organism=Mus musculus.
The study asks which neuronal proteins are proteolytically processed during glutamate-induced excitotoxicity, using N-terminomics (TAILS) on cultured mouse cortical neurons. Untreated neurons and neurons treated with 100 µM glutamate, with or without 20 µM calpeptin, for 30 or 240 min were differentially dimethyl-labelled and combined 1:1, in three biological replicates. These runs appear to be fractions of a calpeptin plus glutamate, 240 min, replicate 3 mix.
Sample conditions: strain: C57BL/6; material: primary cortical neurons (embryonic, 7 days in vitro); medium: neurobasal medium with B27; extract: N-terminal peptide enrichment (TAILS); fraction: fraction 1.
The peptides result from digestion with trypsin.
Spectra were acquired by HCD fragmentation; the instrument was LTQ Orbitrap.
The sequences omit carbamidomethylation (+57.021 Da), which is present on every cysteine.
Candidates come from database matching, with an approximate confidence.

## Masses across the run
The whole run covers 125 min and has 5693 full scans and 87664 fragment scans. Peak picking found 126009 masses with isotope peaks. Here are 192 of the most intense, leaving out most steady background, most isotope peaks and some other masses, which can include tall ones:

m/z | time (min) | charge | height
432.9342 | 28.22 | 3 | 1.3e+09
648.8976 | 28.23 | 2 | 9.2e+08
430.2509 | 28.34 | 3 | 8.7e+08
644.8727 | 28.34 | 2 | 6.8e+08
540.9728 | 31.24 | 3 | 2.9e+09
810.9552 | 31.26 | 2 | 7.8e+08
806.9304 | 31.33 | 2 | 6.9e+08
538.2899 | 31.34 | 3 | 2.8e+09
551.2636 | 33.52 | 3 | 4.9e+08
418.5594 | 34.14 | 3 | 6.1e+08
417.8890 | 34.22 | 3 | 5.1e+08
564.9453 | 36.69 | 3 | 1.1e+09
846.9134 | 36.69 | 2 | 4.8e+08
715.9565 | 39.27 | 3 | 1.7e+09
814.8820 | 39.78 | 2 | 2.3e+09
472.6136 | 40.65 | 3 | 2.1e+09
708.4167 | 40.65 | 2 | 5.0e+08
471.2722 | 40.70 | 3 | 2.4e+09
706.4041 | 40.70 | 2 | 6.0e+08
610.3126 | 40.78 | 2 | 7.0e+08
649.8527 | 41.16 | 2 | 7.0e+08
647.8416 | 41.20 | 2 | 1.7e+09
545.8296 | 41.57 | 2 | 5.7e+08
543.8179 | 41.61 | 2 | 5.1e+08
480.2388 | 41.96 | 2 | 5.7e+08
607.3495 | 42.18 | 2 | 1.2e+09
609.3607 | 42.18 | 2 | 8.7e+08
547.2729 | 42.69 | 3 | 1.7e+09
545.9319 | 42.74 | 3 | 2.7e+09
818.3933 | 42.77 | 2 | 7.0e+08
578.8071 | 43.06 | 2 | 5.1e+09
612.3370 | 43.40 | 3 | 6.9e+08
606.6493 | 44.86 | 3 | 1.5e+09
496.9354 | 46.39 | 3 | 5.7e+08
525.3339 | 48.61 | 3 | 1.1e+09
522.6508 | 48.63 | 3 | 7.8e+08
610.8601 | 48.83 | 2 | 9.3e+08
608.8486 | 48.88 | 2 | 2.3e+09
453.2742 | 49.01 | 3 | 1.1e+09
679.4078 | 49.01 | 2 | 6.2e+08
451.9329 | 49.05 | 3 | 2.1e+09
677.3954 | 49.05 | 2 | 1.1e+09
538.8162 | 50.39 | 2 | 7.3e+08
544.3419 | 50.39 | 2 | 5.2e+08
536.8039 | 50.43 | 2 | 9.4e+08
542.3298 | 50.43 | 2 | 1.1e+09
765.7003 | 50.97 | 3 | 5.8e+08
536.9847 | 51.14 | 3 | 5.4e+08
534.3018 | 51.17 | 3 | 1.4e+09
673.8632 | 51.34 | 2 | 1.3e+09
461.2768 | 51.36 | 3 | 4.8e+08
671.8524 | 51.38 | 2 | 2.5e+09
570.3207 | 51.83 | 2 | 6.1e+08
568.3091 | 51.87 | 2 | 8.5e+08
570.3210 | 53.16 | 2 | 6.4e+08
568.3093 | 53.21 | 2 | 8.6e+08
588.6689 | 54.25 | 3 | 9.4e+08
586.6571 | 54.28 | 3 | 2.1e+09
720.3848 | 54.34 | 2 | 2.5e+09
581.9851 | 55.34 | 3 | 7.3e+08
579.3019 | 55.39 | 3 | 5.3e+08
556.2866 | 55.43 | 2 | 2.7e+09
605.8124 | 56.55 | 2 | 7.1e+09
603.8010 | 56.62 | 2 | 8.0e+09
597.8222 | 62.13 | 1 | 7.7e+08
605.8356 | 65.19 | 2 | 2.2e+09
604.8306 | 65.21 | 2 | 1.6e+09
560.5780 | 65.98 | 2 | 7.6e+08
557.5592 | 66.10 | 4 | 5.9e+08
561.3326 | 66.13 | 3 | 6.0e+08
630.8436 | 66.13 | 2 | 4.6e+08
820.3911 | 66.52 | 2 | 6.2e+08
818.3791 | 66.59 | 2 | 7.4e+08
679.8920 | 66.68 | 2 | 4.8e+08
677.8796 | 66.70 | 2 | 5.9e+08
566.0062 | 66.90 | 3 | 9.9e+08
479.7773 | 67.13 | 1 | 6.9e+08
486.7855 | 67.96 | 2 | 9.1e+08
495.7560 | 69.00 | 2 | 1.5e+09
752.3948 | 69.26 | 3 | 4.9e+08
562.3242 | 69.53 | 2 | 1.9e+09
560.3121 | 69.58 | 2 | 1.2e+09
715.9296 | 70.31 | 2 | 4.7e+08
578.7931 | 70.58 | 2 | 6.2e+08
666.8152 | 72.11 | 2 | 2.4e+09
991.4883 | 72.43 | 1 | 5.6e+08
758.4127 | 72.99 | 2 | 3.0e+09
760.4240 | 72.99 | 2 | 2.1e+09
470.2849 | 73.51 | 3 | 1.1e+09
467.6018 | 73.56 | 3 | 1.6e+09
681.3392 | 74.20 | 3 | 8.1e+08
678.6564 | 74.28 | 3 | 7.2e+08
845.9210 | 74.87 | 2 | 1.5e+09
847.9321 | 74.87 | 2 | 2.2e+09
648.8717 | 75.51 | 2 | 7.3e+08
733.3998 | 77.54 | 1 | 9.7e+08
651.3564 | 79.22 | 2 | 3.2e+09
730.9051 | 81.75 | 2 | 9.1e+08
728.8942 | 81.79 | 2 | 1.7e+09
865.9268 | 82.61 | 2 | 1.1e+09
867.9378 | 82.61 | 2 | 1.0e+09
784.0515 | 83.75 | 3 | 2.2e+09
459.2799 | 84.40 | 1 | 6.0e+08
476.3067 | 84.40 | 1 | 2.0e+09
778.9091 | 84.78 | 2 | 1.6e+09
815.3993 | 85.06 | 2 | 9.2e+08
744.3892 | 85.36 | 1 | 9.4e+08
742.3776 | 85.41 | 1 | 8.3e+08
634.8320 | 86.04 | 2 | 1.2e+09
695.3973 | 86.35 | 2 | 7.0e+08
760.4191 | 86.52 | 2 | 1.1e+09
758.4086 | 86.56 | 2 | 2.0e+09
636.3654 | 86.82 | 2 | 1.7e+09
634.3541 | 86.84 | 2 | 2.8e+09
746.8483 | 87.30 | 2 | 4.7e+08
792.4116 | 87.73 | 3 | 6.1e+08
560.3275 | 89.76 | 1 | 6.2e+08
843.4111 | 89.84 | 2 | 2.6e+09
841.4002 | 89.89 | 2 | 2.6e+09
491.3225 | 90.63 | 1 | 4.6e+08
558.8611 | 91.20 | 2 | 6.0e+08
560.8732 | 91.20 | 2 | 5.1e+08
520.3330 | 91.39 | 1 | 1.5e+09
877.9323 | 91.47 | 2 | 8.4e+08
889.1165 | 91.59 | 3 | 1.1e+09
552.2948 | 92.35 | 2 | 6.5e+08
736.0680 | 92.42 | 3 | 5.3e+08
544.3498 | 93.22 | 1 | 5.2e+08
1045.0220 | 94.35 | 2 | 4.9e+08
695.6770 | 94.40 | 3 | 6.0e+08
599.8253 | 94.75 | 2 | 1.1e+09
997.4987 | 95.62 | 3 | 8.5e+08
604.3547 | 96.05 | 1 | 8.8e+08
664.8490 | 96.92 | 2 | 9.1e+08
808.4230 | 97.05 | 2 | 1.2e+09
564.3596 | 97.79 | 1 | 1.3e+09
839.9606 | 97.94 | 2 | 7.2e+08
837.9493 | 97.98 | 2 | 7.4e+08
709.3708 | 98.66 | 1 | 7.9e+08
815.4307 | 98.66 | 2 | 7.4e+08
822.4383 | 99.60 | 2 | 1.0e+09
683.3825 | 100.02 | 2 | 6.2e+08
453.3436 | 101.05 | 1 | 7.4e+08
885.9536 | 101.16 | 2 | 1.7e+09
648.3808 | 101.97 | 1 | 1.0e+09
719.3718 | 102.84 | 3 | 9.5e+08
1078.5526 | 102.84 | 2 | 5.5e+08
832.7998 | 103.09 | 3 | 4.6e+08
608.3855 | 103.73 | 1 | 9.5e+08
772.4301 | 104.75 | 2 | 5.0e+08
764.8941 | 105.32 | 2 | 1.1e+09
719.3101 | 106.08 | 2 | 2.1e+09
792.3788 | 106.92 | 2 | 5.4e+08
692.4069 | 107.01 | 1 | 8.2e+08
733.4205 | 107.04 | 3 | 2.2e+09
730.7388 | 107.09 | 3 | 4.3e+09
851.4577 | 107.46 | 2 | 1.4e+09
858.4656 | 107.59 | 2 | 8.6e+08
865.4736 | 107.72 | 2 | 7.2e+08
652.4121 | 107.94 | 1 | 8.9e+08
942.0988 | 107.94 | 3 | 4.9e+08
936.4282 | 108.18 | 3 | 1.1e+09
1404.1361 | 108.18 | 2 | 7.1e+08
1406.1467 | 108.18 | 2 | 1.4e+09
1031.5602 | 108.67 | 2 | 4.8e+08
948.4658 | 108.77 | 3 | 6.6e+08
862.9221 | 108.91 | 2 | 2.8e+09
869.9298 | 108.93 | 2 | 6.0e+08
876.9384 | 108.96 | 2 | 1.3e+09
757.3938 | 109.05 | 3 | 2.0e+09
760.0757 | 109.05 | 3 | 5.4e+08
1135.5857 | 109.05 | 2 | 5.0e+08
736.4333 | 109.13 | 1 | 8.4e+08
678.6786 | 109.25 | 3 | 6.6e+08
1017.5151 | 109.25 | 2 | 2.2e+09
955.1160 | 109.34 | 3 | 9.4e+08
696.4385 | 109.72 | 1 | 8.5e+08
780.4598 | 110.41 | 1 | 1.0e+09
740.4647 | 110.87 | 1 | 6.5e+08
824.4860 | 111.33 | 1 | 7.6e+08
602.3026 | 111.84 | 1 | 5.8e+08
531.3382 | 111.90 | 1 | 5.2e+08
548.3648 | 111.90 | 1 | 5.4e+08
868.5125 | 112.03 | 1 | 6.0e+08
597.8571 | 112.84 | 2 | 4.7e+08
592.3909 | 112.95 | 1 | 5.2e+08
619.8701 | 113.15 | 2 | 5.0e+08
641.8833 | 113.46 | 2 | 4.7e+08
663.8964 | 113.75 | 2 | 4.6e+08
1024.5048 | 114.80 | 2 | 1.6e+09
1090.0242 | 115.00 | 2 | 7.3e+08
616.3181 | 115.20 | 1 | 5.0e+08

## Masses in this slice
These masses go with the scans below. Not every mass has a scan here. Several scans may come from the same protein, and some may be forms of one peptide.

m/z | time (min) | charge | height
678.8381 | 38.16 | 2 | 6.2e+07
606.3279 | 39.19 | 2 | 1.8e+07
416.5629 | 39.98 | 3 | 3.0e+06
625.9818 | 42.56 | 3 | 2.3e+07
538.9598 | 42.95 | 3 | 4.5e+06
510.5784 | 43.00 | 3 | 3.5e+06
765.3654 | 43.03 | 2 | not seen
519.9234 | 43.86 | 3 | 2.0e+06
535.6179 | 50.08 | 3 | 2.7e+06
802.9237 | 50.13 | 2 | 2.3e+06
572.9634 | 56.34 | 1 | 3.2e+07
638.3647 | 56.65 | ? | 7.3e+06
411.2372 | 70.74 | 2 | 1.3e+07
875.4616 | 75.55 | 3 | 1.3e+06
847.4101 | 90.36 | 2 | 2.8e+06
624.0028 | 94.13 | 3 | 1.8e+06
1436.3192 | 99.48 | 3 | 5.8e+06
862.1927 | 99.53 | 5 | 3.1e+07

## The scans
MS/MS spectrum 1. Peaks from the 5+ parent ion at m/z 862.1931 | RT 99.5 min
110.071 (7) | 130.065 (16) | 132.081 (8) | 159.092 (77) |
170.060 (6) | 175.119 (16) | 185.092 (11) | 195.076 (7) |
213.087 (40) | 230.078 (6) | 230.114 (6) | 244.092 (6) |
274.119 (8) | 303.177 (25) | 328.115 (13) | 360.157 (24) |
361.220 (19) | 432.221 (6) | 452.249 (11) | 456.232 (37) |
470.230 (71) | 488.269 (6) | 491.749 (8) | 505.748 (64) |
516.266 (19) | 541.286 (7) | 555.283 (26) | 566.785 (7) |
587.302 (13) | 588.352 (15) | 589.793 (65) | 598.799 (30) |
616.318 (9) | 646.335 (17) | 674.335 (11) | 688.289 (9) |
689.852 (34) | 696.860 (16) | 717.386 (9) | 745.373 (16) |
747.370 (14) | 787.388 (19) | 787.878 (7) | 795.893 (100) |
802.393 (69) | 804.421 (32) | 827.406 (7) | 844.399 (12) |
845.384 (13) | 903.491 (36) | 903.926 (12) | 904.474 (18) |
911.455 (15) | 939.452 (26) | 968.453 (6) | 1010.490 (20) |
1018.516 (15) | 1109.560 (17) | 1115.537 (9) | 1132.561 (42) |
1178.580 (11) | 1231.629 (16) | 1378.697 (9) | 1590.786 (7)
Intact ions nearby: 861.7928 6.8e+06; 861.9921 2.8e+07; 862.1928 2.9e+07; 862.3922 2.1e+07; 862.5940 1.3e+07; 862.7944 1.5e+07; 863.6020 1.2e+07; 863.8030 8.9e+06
Putative peptide: [Dimethyl]-M[Oxidation]WK[Dimethyl]ASAGHAVSITQDDGGADDWETDPDFVNDVSEK[Dimethyl]EQR - 0.40 / none of these - 0.60
From: Src substrate cortactin (Cttn, Q60598), if the peptide is right
Fragment assignments: 110.071 [Imm-H], 159.092 [Imm-W], 175.119 [y(1)], 185.092 [int DP-CO], 213.087 [int DP], 230.078 [int ND], 230.114 [int TQ], 244.092 [int QD], 303.177 [y(2)], 328.115 [int DPD], 360.157 [int PDF], 432.221 [y(3)], 452.249 [y(7)++], 566.785 [y(9)++], 588.352 [y(4)], 616.318 [y(10)++], 689.852 [y(11)++], 717.386 [y(5)], 747.370 [y(12)++], 787.388 [b(7)-NH3], 795.893 [y(13)++], 844.399 [y(14)-H2O++], 903.491 [y(7)], 903.926 [y(15)++], 968.453 [y(16)++], 1018.516 [y(8)], 1115.537 [y(9)-NH3], 1132.561 [y(9)], 1231.629 [y(10)], 1378.697 [y(11)], 1590.786 [y(13)]

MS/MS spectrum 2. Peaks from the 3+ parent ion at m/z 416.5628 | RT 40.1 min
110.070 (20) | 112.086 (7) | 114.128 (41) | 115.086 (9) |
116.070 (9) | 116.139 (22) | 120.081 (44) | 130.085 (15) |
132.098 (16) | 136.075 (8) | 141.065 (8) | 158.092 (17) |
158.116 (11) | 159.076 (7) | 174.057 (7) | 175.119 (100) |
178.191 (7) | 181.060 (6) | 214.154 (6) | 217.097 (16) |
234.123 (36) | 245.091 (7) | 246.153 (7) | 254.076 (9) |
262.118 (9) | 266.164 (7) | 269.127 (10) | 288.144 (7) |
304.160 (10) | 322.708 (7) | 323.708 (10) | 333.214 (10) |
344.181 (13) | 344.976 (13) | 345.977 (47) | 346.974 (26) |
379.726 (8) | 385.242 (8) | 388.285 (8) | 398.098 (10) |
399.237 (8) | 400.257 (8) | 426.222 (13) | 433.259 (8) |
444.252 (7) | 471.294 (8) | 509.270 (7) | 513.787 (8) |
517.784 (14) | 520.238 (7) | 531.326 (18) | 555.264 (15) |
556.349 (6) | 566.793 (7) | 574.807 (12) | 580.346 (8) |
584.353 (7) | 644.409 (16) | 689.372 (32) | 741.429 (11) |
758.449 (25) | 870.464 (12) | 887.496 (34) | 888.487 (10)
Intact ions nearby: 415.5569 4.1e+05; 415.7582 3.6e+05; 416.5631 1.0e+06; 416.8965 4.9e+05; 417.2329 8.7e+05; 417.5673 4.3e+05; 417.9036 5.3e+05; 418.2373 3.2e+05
Putative peptide: [Dimethyl]-ANFENLAK[Dimethyl]ER - 0.90
From: Src substrate cortactin (Cttn, Q60598)
Fragment assignments: 112.086 [Imm-R-NH3], 120.081 [Imm-F], 158.092 [y(1)-NH3], 175.119 [y(1)], 266.164 [y(4)++], 304.160 [y(2)], 322.708 [y(5)++], 379.726 [y(6)++], 444.252 [y(7)++], 509.270 [y(8)-NH3++], 517.784 [y(8)++], 531.326 [y(4)], 574.807 [y(9)++], 644.409 [y(5)], 741.429 [y(6)-NH3], 758.449 [y(6)], 870.464 [y(7)-NH3], 887.496 [y(7)]

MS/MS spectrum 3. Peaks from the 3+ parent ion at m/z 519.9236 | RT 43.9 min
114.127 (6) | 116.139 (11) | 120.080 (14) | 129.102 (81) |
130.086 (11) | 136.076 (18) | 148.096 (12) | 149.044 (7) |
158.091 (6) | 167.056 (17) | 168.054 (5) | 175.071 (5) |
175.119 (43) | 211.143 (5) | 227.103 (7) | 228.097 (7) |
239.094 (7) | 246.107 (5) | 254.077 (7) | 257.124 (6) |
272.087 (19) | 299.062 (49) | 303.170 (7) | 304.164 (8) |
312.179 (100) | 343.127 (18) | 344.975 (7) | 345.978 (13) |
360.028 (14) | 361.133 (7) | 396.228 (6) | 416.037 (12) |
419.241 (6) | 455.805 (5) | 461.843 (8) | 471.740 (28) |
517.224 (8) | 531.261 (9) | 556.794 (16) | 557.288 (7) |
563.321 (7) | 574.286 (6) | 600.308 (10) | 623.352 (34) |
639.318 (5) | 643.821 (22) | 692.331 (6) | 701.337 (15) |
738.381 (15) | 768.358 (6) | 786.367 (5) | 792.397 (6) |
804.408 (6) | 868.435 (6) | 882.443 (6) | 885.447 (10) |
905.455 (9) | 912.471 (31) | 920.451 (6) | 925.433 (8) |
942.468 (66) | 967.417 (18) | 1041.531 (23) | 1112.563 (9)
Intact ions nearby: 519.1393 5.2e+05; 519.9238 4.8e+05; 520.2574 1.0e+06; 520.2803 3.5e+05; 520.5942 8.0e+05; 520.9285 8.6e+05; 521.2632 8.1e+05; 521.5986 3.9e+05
Putative peptide: [Dimethyl]-QDSSAVGFDYK[Dimethyl]ER - 0.90
From: Src substrate cortactin (Cttn, Q60598)
Fragment assignments: 120.080 [Imm-F], 129.102 [a(1)], 136.076 [Imm-Y], 158.091 [y(1)-NH3], 175.071 [int SS], 175.119 [y(1)], 228.097 [int SSA-H2O], 246.107 [int SSA], 303.170 [y(4)-H2O++], 304.164 [y(2)], 312.179 [y(4)++], 361.133 [int DSSA], 471.740 [y(7)++], 517.224 [b(5)], 556.794 [y(9)++], 600.308 [y(10)++], 623.352 [y(4)], 643.821 [y(11)++], 692.331 [b(12)++], 701.337 [y(12)++], 738.381 [y(5)], 868.435 [y(6)-NH3], 885.447 [y(6)], 925.433 [y(7)-NH3], 942.468 [y(7)], 1041.531 [y(8)], 1112.563 [y(9)]

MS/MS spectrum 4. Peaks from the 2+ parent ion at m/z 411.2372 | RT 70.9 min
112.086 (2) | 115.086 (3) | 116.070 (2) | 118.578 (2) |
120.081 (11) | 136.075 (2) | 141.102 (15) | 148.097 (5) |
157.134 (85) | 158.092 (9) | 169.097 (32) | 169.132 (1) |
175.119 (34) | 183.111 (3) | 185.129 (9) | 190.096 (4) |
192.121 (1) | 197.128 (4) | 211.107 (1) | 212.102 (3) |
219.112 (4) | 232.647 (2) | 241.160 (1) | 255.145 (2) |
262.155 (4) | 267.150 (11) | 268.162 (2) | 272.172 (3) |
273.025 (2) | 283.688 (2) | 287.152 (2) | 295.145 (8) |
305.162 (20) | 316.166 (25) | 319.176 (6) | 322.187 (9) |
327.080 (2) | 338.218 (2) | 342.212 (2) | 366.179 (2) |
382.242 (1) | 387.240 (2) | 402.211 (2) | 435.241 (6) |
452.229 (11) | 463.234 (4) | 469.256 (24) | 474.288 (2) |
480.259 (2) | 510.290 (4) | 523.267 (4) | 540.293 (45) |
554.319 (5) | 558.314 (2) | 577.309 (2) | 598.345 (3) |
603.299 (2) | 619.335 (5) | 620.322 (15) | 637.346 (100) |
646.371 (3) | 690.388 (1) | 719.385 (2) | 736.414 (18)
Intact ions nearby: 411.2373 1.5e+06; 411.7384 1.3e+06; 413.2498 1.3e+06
Putative peptide: [Dimethyl]-GVPAFFR - 0.90
From: 5'-3' exoribonuclease 2 (Xrn2, Q9DBR1) (or a close relative)
Fragment assignments: 112.086 [Imm-R-NH3], 120.081 [Imm-F], 141.102 [int PA-CO], 157.134 [a(2)], 158.092 [y(1)-NH3], 169.097 [int PA], 169.132 [int VP-CO], 175.119 [y(1)], 185.129 [b(2)], 197.128 [int VP], 219.112 [int AF], 267.150 [int FF-CO], 295.145 [int FF], 305.162 [y(2)-NH3], 316.166 [int PAF], 319.176 [y(5)++], 322.187 [y(2)], 366.179 [int AFF], 452.229 [y(3)-NH3], 463.234 [int PAFF], 469.256 [y(3)], 523.267 [y(4)-NH3], 540.293 [y(4)], 620.322 [y(5)-NH3], 637.346 [y(5)], 719.385 [y(6)-NH3], 736.414 [y(6)]

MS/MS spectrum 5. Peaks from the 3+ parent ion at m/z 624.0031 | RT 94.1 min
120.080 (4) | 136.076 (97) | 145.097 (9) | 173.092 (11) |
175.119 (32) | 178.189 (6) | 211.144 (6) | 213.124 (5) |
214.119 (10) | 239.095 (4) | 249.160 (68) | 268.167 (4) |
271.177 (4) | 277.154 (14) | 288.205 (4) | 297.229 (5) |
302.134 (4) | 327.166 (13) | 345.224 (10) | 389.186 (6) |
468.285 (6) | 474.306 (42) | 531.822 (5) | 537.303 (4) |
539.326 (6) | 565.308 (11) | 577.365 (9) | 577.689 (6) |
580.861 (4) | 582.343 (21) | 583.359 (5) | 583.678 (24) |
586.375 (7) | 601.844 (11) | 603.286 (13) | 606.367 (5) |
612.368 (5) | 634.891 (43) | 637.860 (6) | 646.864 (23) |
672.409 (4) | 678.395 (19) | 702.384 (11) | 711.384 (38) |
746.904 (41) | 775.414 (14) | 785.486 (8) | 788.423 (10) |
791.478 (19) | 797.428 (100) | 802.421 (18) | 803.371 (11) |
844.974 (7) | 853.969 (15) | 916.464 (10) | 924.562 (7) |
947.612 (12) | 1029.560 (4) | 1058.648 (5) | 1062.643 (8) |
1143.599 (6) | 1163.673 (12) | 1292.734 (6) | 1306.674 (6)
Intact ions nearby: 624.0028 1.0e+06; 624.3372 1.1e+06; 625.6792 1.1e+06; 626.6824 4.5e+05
Putative peptide: YLTAEETDK[Dimethyl]IINYLR - 0.90
From: Nuclear receptor coactivator 5 (Ncoa5, Q91W39)
Fragment assignments: 136.076 [Imm-Y], 145.097 [int TA-CO], 173.092 [int TA], 175.119 [y(1)], 249.160 [a(2)], 271.177 [y(2)-NH3], 277.154 [b(2)], 288.205 [y(2)], 302.134 [int TAE], 474.306 [y(7)++], 531.822 [y(8)++], 565.308 [y(4)], 582.343 [y(9)++], 637.860 [y(10)-H2O++], 646.864 [y(10)++], 678.395 [y(5)], 702.384 [y(11)-H2O++], 711.384 [y(11)++], 746.904 [y(12)++], 788.423 [y(13)-H2O++], 791.478 [y(6)], 797.428 [y(13)++], 844.974 [y(14)-H2O++], 853.969 [y(14)++], 947.612 [y(7)], 1062.643 [y(8)], 1163.673 [y(9)], 1292.734 [y(10)]

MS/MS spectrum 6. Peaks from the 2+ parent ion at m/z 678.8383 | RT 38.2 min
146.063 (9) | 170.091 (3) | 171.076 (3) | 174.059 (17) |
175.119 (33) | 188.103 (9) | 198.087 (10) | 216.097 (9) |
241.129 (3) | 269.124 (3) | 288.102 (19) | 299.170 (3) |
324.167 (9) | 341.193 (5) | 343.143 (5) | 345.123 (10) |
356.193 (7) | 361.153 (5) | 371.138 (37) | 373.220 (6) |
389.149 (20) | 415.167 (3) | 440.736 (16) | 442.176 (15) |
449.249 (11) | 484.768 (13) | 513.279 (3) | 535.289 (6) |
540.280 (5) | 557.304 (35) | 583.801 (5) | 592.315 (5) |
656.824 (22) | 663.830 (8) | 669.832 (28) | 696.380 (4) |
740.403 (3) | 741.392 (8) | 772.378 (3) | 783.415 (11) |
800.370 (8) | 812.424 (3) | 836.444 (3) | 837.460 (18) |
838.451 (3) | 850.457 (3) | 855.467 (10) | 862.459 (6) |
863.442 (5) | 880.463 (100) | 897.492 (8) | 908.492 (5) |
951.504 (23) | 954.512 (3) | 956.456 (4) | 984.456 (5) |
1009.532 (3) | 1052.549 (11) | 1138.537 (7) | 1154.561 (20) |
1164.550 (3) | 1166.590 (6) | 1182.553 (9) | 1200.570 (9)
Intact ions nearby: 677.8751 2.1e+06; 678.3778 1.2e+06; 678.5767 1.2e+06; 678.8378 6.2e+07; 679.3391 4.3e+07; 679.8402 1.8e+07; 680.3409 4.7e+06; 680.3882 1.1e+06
Putative peptide: [Acetyl]-MNTAPSRPSPTR - 0.99
From: Nuclear receptor coactivator 5 (Ncoa5, Q91W39)
Fragment assignments: 146.063 [a(1)], 174.059 [b(1)], 175.119 [y(1)], 188.103 [int NT-CO], 198.087 [int NT-H2O], 216.097 [int NT], 288.102 [b(2)], 341.193 [int PSR], 356.193 [y(3)-NH3], 361.153 [a(3)], 371.138 [b(3)-H2O], 373.220 [y(3)], 389.149 [b(3)], 440.736 [y(8)-NH3++], 442.176 [b(4)-H2O], 449.249 [y(8)++], 484.768 [y(9)++], 535.289 [y(10)++], 540.280 [y(5)-NH3], 557.304 [y(5)], 583.801 [y(11)-NH3++], 592.315 [y(11)++], 669.832 [parent-H2O++], 696.380 [y(6)-NH3], 772.378 [a(7)], 783.415 [y(7)-NH3], 800.370 [b(7)], 880.463 [y(8)-NH3], 897.492 [y(8)], 951.504 [y(9)-NH3], 956.456 [a(9)], 984.456 [b(9)], 1052.549 [y(10)-NH3], 1154.561 [a(11)], 1164.550 [b(11)-H2O], 1166.590 [y(11)-NH3], 1182.553 [b(11)]

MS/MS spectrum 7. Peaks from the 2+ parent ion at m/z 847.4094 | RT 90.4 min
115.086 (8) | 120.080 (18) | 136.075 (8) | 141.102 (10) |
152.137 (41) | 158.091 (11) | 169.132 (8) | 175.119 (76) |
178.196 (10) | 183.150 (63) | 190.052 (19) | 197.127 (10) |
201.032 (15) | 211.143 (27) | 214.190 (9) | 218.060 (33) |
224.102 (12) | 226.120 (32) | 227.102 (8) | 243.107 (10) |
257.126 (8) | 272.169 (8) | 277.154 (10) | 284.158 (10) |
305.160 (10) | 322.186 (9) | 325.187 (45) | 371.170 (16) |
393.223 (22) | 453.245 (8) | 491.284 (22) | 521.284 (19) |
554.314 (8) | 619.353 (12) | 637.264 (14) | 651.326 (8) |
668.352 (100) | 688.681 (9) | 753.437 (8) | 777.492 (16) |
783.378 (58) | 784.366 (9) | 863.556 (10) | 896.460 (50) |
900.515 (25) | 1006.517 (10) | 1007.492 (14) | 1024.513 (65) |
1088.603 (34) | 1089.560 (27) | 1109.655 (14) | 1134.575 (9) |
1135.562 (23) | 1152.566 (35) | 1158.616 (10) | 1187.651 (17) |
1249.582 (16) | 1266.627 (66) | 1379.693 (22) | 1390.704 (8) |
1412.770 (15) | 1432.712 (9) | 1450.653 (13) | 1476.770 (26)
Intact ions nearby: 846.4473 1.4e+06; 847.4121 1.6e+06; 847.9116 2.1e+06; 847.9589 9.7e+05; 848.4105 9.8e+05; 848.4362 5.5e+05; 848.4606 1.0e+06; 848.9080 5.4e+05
Putative peptide: GCPLNQQIDFQAFR - 0.99
From: Repulsive guidance molecule A (Rgma, Q6PCX7)
Fragment assignments: 120.080 [Imm-F], 158.091 [y(1)-NH3], 175.119 [y(1)], 183.150 [int PL-CO], 211.143 [int PL], 218.060 [b(2)], 243.107 [int NQ], 257.126 [int QQ], 305.160 [y(2)-NH3], 322.186 [y(2)], 325.187 [int PLN], 371.170 [int NQQ], 393.223 [y(3)], 453.245 [int PLNQ], 521.284 [y(4)], 651.326 [y(5)-NH3], 668.352 [y(5)], 783.378 [y(6)], 896.460 [y(7)], 1006.517 [y(8)-H2O], 1007.492 [y(8)-NH3], 1024.513 [y(8)], 1134.575 [y(9)-H2O], 1135.562 [y(9)-NH3], 1152.566 [y(9)], 1249.582 [y(10)-NH3], 1266.627 [y(10)], 1379.693 [y(11)], 1476.770 [y(12)]

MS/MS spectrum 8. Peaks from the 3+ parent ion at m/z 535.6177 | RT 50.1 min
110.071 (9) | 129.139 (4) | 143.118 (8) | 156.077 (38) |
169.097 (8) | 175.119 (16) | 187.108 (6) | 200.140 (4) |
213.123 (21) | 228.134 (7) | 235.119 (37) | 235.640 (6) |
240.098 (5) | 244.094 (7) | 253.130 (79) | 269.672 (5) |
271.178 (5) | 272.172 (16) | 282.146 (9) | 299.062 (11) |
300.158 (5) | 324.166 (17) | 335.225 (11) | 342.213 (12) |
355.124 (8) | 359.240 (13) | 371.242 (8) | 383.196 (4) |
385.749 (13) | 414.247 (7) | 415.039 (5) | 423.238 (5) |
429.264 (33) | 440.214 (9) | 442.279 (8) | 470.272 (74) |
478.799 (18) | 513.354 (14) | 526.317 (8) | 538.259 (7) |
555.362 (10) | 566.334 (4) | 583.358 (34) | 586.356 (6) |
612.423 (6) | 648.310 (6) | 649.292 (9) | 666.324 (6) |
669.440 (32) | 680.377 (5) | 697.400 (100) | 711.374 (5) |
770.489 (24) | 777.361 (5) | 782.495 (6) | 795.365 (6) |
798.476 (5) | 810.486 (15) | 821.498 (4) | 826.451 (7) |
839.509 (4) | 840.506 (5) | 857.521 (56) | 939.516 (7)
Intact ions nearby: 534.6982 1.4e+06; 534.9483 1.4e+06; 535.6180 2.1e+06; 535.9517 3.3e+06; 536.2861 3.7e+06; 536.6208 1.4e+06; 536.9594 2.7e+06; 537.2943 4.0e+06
Putative peptide: K[Dimethyl]NAQLNIEQDVAPH - 0.85 / none of these - 0.15
From: Nicotinamide phosphoribosyltransferase (Nampt, Q99KQ4)
Fragment assignments: 110.071 [Imm-H], 129.139 [a(1)], 156.077 [y(1)], 169.097 [int AP], 200.140 [int LN-CO], 228.134 [int LN], 235.119 [y(2)-H2O], 235.640 [b(4)++], 244.094 [int QD], 253.130 [y(2)], 271.178 [b(2)], 324.166 [y(3)], 342.213 [b(3)], 383.196 [int DVAP], 423.238 [y(4)], 442.279 [a(4)], 470.272 [b(4)], 538.259 [y(5)], 555.362 [a(5)], 566.334 [b(5)-NH3], 583.358 [b(5)], 648.310 [y(6)-H2O], 649.292 [y(6)-NH3], 666.324 [y(6)], 680.377 [b(6)-NH3], 697.400 [b(6)], 777.361 [y(7)-H2O], 795.365 [y(7)], 810.486 [b(7)], 939.516 [b(8)]

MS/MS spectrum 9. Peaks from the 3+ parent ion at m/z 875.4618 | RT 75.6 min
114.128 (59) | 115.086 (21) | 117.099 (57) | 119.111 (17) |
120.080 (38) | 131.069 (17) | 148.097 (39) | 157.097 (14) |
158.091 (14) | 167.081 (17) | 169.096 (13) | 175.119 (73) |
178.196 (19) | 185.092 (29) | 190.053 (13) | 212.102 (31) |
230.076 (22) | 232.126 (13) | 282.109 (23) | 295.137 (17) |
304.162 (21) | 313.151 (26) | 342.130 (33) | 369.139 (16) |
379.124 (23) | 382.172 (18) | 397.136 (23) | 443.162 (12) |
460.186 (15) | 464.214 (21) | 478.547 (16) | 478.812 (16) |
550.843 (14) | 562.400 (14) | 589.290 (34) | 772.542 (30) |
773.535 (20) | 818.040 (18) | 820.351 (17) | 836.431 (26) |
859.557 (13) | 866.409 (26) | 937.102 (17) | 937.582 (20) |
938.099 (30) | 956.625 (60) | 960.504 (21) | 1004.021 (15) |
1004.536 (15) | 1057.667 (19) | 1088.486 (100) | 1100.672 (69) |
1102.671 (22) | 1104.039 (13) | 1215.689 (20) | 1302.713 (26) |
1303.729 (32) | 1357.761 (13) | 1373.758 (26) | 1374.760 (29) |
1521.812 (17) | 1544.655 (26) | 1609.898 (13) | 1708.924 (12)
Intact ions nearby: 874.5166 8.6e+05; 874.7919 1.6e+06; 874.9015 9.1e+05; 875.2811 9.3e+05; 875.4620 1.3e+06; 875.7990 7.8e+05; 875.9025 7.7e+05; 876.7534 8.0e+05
Putative peptide: [Dimethyl:2H(4)]-NSSPSISPNTSFASDGSPSPLGGIK[Dimethyl:2H(4)]R - 0.40 / none of these - 0.60
From: 5'-3' exoribonuclease 2 (Xrn2, Q9DBR1), if the peptide is right
Fragment assignments: 119.111 [a(1)], 120.080 [Imm-F], 158.091 [y(1)-NH3], 175.119 [y(1)], 295.137 [int PNT-H2O], 313.151 [int PNT], 478.812 [y(9)++], 550.843 [y(11)++], 562.400 [y(5)], 772.542 [y(7)], 859.557 [y(8)], 956.625 [y(9)], 960.504 [y(19)++], 1004.021 [y(20)++], 1100.672 [y(11)], 1215.689 [y(12)], 1302.713 [y(13)], 1373.758 [y(14)], 1374.760 [y(14) 13C], 1708.924 [y(17)]

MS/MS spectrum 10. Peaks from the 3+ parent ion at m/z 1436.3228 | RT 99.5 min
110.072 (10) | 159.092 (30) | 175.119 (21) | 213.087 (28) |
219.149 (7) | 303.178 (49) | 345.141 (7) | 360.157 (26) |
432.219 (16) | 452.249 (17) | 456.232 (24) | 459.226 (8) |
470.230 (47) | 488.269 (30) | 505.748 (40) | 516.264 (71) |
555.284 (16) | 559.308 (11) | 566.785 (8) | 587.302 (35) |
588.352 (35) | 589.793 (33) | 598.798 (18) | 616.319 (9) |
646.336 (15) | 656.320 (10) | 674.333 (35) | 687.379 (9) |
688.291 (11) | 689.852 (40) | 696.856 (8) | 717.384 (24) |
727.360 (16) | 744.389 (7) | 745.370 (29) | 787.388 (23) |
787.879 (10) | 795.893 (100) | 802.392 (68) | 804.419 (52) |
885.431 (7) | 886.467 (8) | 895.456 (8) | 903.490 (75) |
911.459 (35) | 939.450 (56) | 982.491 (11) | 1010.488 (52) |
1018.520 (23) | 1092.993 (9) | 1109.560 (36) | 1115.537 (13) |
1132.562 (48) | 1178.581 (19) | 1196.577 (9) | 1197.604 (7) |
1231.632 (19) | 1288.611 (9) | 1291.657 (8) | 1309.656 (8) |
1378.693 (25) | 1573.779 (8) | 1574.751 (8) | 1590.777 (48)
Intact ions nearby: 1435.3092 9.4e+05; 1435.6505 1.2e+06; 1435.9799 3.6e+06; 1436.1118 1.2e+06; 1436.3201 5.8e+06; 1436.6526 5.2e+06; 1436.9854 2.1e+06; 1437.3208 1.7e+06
Putative peptide: [Dimethyl]-M[Oxidation]WK[Dimethyl]ASAGHAVSITQDDGGADDWETDPDFVNDVSEK[Dimethyl]EQR - 0.40 / none of these - 0.60
From: Src substrate cortactin (Cttn, Q60598), if the peptide is right
Fragment assignments: 110.072 [Imm-H], 159.092 [Imm-W], 175.119 [y(1)], 213.087 [int DP], 303.178 [y(2)], 345.141 [int TQD], 360.157 [int PDF], 432.219 [y(3)], 452.249 [y(7)++], 459.226 [int PDFV], 566.785 [y(9)++], 588.352 [y(4)], 616.319 [y(10)++], 688.291 [int PDFVND], 689.852 [y(11)++], 717.384 [y(5)], 787.388 [b(7)-NH3], 795.893 [y(13)++], 886.467 [y(7)-NH3], 903.490 [y(7)], 1018.520 [y(8)], 1115.537 [y(9)-NH3], 1132.562 [y(9)], 1231.632 [y(10)], 1378.693 [y(11)], 1590.777 [y(13)]

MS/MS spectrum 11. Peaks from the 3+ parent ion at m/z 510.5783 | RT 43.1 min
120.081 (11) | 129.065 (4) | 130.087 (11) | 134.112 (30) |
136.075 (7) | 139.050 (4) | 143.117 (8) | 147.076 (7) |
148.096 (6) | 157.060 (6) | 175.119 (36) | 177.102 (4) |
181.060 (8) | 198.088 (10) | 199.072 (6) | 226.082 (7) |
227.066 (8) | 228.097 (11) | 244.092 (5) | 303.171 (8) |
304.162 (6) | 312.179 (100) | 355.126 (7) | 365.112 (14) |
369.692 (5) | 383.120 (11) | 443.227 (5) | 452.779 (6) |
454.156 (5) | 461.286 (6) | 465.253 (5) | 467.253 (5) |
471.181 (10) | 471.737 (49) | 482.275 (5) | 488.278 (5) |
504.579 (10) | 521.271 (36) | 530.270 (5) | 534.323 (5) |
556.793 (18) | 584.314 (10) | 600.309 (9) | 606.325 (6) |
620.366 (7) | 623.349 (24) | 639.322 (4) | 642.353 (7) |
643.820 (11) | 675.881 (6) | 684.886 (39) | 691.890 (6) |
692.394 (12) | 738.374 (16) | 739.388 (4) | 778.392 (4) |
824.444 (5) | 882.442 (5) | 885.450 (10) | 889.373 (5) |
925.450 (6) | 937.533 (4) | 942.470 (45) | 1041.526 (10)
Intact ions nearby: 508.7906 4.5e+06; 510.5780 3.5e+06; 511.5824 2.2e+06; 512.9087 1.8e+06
Relative to scan 3, this peptide measures about 28.04 Da lighter. Recurring here: that scan's y(5), y(6), y(7), y(7)++, y(8), y(9)++, y(10)++ and y(11)++.
Putative peptide: QDSSAVGFDYK[Dimethyl]ER - 0.90
From: Src substrate cortactin (Cttn, Q60598)
Fragment assignments: 120.081 [Imm-F], 136.075 [Imm-Y], 175.119 [y(1)], 226.082 [b(2)-H2O], 227.066 [b(2)-NH3], 244.092 [b(2)], 303.171 [y(4)-H2O++], 304.162 [y(2)], 312.179 [y(4)++], 369.692 [y(5)++], 443.227 [y(6)++], 471.181 [b(5)-H2O], 471.737 [y(7)++], 504.579 [parent-H2O+++], 521.271 [y(8)++], 556.793 [y(9)++], 600.309 [y(10)++], 606.325 [y(4)-NH3], 623.349 [y(4)], 643.820 [y(11)++], 738.374 [y(5)], 885.450 [y(6)], 889.373 [b(9)-H2O], 925.450 [y(7)-NH3], 942.470 [y(7)], 1041.526 [y(8)]

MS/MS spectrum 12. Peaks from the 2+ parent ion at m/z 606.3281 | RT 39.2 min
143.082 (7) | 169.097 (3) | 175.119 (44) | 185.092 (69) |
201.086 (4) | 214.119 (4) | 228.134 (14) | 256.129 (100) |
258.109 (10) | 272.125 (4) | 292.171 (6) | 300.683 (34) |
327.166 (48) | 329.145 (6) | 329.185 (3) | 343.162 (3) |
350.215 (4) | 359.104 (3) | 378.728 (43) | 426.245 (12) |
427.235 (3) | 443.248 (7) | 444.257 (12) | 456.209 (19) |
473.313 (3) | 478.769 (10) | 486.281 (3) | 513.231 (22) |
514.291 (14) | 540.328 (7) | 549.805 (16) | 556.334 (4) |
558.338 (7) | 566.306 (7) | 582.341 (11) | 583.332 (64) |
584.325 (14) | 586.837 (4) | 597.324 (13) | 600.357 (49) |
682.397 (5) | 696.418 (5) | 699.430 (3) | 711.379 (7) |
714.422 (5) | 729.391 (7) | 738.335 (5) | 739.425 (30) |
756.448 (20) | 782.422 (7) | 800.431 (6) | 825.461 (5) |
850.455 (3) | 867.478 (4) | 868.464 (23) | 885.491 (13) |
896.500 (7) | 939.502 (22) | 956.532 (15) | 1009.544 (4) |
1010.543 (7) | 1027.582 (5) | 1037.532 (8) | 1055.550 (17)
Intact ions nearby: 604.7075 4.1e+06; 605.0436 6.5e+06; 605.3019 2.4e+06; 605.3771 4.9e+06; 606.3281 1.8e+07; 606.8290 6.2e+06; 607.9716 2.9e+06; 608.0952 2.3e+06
Putative peptide: [Acetyl]-AAAAEGVPATRR - 0.99
From: Biogenesis of lysosome-related organelles complex 1 subunit 2 (Bloc1s2, Q9CWG9)
Fragment assignments: 143.082 [int AA], 169.097 [int PA], 175.119 [y(1)], 185.092 [b(2)], 201.086 [int AE], 214.119 [int AAA], 228.134 [a(3)], 256.129 [b(3)], 258.109 [int AEG], 272.125 [int AAE], 327.166 [b(4)], 329.145 [int AAEG], 343.162 [int AAAE], 350.215 [y(6)++], 378.728 [y(7)++], 426.245 [int PATR], 443.248 [y(8)++], 456.209 [b(5)], 478.769 [y(9)++], 486.281 [y(4)-NH3], 513.231 [b(6)], 514.291 [y(10)++], 549.805 [y(11)++], 582.341 [y(5)-H2O], 583.332 [y(5)-NH3], 597.324 [parent-H2O++], 600.357 [y(5)], 682.397 [y(6)-NH3], 699.430 [y(6)], 739.425 [y(7)-NH3], 756.448 [y(7)], 867.478 [y(8)-H2O], 868.464 [y(8)-NH3], 885.491 [y(8)], 939.502 [y(9)-NH3], 956.532 [y(9)], 1009.544 [a(11)], 1010.543 [y(10)-NH3], 1037.532 [b(11)]

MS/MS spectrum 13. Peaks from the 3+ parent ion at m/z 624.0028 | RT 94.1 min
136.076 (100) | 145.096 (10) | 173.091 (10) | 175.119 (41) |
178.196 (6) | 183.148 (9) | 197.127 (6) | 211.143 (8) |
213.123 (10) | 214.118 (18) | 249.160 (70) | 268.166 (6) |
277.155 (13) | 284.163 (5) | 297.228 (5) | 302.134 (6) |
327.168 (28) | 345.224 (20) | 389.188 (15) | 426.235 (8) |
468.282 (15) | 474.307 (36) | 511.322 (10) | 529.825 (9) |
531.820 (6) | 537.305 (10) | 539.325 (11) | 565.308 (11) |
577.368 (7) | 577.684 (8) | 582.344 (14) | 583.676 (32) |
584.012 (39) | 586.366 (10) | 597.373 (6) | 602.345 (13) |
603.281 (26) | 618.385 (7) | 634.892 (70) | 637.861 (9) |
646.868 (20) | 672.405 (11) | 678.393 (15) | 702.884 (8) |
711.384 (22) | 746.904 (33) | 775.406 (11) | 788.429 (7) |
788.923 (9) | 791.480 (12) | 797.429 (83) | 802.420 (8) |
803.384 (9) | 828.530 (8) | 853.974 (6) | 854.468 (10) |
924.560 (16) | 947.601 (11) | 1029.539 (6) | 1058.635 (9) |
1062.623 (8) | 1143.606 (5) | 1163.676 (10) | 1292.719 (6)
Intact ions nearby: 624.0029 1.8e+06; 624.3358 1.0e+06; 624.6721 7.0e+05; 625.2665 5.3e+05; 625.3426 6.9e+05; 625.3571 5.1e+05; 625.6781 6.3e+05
The same precursor as scan 5 and at about the same time. The peaks in common include scan 5's y(9), y(9)++, y(10), y(10)++, y(11)++, y(12)++, y(13)++ and y(14)++.
Putative peptide: YLTAEETDK[Dimethyl]IINYLR - 0.90
From: Nuclear receptor coactivator 5 (Ncoa5, Q91W39)
Fragment assignments: 136.076 [Imm-Y], 145.096 [int TA-CO], 173.091 [int TA], 175.119 [y(1)], 249.160 [a(2)], 277.155 [b(2)], 302.134 [int TAE], 474.307 [y(7)++], 531.820 [y(8)++], 565.308 [y(4)], 582.344 [y(9)++], 637.861 [y(10)-H2O++], 646.868 [y(10)++], 678.393 [y(5)], 711.384 [y(11)++], 746.904 [y(12)++], 788.429 [y(13)-H2O++], 788.923 [y(13)-NH3++], 791.480 [y(6)], 797.429 [y(13)++], 853.974 [y(14)++], 854.468 [y(14)++ 13C], 947.601 [y(7)], 1062.623 [y(8)], 1163.676 [y(9)], 1292.719 [y(10)]

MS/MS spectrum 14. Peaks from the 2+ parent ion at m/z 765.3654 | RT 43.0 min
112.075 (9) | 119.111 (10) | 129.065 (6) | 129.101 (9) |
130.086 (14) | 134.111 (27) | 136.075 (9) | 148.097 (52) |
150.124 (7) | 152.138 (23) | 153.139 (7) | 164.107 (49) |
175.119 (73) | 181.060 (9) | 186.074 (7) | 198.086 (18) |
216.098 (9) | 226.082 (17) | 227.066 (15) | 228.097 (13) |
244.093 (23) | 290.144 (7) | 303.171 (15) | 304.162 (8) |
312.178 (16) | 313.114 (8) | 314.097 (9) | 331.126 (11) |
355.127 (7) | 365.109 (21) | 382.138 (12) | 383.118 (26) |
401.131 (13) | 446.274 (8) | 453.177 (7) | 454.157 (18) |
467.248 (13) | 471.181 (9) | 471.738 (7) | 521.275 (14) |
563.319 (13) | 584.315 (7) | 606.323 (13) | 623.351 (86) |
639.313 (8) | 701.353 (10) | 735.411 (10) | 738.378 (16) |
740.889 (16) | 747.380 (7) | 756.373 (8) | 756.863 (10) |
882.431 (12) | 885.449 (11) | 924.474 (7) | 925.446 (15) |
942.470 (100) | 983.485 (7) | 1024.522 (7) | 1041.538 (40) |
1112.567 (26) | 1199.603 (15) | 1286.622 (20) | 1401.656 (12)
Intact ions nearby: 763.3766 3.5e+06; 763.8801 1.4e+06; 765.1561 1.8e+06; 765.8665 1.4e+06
Same neutral mass as scan 11, at another charge and at about the same time. Shared peaks include that scan's y(2), y(4), y(5), y(6), y(7), y(7)++, y(8) and y(8)++.
Putative peptide: QDSSAVGFDYK[Dimethyl]ER - 0.90
From: Src substrate cortactin (Cttn, Q60598)
Fragment assignments: 136.075 [Imm-Y], 175.119 [y(1)], 216.098 [a(2)], 226.082 [b(2)-H2O], 227.066 [b(2)-NH3], 244.093 [b(2)], 304.162 [y(2)], 313.114 [b(3)-H2O], 314.097 [b(3)-NH3], 331.126 [b(3)], 401.131 [b(4)-NH3], 471.181 [b(5)-H2O], 471.738 [y(7)++], 521.275 [y(8)++], 606.323 [y(4)-NH3], 623.351 [y(4)], 738.378 [y(5)], 885.449 [y(6)], 925.446 [y(7)-NH3], 942.470 [y(7)], 1024.522 [y(8)-NH3], 1041.538 [y(8)], 1112.567 [y(9)], 1199.603 [y(10)], 1401.656 [y(12)]

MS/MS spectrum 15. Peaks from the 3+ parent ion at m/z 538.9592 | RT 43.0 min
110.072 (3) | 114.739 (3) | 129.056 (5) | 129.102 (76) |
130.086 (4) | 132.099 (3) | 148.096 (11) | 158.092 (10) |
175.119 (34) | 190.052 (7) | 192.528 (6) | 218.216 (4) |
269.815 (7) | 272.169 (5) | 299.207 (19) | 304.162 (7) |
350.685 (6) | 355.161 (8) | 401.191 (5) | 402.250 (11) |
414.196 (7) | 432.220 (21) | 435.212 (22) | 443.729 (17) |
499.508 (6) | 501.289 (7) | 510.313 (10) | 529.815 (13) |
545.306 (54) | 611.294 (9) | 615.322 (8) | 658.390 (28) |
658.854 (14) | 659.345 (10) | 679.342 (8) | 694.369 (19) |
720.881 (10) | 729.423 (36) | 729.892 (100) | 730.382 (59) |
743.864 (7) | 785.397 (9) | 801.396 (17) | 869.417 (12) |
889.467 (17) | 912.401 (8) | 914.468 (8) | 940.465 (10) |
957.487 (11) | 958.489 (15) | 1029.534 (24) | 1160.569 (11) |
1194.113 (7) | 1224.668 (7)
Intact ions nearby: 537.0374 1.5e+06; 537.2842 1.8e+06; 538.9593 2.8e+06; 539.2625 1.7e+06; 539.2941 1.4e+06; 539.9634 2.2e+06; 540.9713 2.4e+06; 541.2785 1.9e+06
Putative peptide: [Dimethyl]-QAAK[Dimethyl]MANDAILQER - 0.90
From: Nuclear receptor coactivator 5 (Ncoa5, Q91W39)
Fragment assignments: 129.102 [a(1)], 158.092 [y(1)-NH3], 175.119 [y(1)], 299.207 [int AAK[Dimethyl]], 304.162 [y(2)], 414.196 [int NDAI], 432.220 [y(3)], 435.212 [b(8)-NH3++], 443.729 [b(8)++], 545.306 [y(4)], 658.390 [y(5)], 658.854 [y(11)++], 694.369 [y(12)++], 720.881 [b(13)++], 729.423 [y(6)], 729.892 [y(13)++], 869.417 [b(8)-NH3], 940.465 [b(9)-NH3], 957.487 [b(9)], 958.489 [y(8)], 1029.534 [y(9)], 1160.569 [y(10)]

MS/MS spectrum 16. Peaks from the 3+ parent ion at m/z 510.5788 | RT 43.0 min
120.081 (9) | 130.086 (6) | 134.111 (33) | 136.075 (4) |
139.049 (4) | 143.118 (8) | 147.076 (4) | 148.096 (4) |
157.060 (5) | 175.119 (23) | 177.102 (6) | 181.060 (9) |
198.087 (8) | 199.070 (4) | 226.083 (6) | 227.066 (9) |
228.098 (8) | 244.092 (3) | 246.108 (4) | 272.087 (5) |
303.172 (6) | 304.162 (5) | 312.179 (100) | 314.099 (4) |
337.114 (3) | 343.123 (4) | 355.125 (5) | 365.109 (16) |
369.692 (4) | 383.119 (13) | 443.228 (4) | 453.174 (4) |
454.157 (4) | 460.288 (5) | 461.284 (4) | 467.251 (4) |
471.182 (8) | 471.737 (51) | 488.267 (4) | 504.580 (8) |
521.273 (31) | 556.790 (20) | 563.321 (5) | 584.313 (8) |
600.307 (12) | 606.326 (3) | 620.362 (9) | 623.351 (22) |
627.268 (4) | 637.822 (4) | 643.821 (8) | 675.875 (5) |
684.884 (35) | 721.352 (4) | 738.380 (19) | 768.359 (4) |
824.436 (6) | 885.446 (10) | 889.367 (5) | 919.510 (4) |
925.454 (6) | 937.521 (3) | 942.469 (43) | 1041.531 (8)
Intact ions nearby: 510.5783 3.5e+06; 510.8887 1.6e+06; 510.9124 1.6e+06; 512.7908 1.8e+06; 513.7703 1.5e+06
Same precursor as scan 11 and at about the same time. Shared peaks include that scan's y(6)++, y(7), y(7)++, y(8), y(8)++, y(9)++, y(10)++ and y(11)++.
Putative peptide: QDSSAVGFDYK[Dimethyl]ER - 0.90
From: Src substrate cortactin (Cttn, Q60598)
Fragment assignments: 120.081 [Imm-F], 136.075 [Imm-Y], 175.119 [y(1)], 226.083 [b(2)-H2O], 227.066 [b(2)-NH3], 228.098 [int SSA-H2O], 244.092 [b(2)], 246.108 [int SSA], 303.172 [y(4)-H2O++], 304.162 [y(2)], 312.179 [y(4)++], 314.099 [b(3)-NH3], 369.692 [y(5)++], 443.228 [y(6)++], 460.288 [y(3)], 471.182 [b(5)-H2O], 471.737 [y(7)++], 504.580 [parent-H2O+++], 521.273 [y(8)++], 556.790 [y(9)++], 600.307 [y(10)++], 606.326 [y(4)-NH3], 623.351 [y(4)], 627.268 [b(7)-H2O], 643.821 [y(11)++], 721.352 [y(5)-NH3], 738.380 [y(5)], 885.446 [y(6)], 889.367 [b(9)-H2O], 942.469 [y(7)], 1041.531 [y(8)]

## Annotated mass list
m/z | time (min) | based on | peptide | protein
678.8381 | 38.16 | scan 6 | [Acetyl]-MNTAPSRPSPTR | Ncoa5
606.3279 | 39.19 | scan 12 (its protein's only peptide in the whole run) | [Acetyl]-AAAAEGVPATRR | Bloc1s2 (rests on one peptide)
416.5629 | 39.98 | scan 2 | [Dimethyl]-ANFENLAK[Dimethyl]ER | Cttn
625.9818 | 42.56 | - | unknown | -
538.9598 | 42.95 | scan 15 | [Dimethyl]-QAAK[Dimethyl]MANDAILQER | Ncoa5
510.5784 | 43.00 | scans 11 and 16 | QDSSAVGFDYK[Dimethyl]ER | Cttn
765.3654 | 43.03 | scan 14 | QDSSAVGFDYK[Dimethyl]ER | Cttn
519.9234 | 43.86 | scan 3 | [Dimethyl]-QDSSAVGFDYK[Dimethyl]ER | Cttn
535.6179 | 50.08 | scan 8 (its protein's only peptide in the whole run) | K[Dimethyl]NAQLNIEQDVAPH | Nampt (rests on one peptide)
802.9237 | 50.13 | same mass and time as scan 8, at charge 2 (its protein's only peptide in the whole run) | K[Dimethyl]NAQLNIEQDVAPH | Nampt (rests on one peptide)
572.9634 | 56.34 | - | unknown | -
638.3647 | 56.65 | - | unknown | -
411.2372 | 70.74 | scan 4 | [Dimethyl]-GVPAFFR | Xrn2 (or a close relative)
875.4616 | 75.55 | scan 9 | [Dimethyl:2H(4)]-NSSPSISPNTSFASDGSPSPLGGIK[Dimethyl:2H(4)]R (only a guess) | Xrn2, if the peptide is right
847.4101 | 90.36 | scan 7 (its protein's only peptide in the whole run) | GCPLNQQIDFQAFR | Rgma (rests on one peptide)
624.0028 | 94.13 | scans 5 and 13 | YLTAEETDK[Dimethyl]IINYLR | Ncoa5
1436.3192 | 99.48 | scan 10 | [Dimethyl]-M[Oxidation]WK[Dimethyl]ASAGHAVSITQDDGGADDWETDPDFVNDVSEK[Dimethyl]EQR (only a guess) | Cttn, if the peptide is right
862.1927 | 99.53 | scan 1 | [Dimethyl]-M[Oxidation]WK[Dimethyl]ASAGHAVSITQDDGGADDWETDPDFVNDVSEK[Dimethyl]EQR (only a guess) | Cttn, if the peptide is right

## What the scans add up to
- Scans 2, 3, 11, 14 and 16: 2 peptides of Src substrate cortactin (Cttn, Q60598). These scans cover residues 280-292 and 352-361 of its 546 residues. Scans 1 and 10 may belong here too.
- Scans 5, 6, 13 and 15: 3 peptides of Nuclear receptor coactivator 5 (Ncoa5, Q91W39). These scans cover residues 1-12, 312-325 and 354-368 of its 579 residues.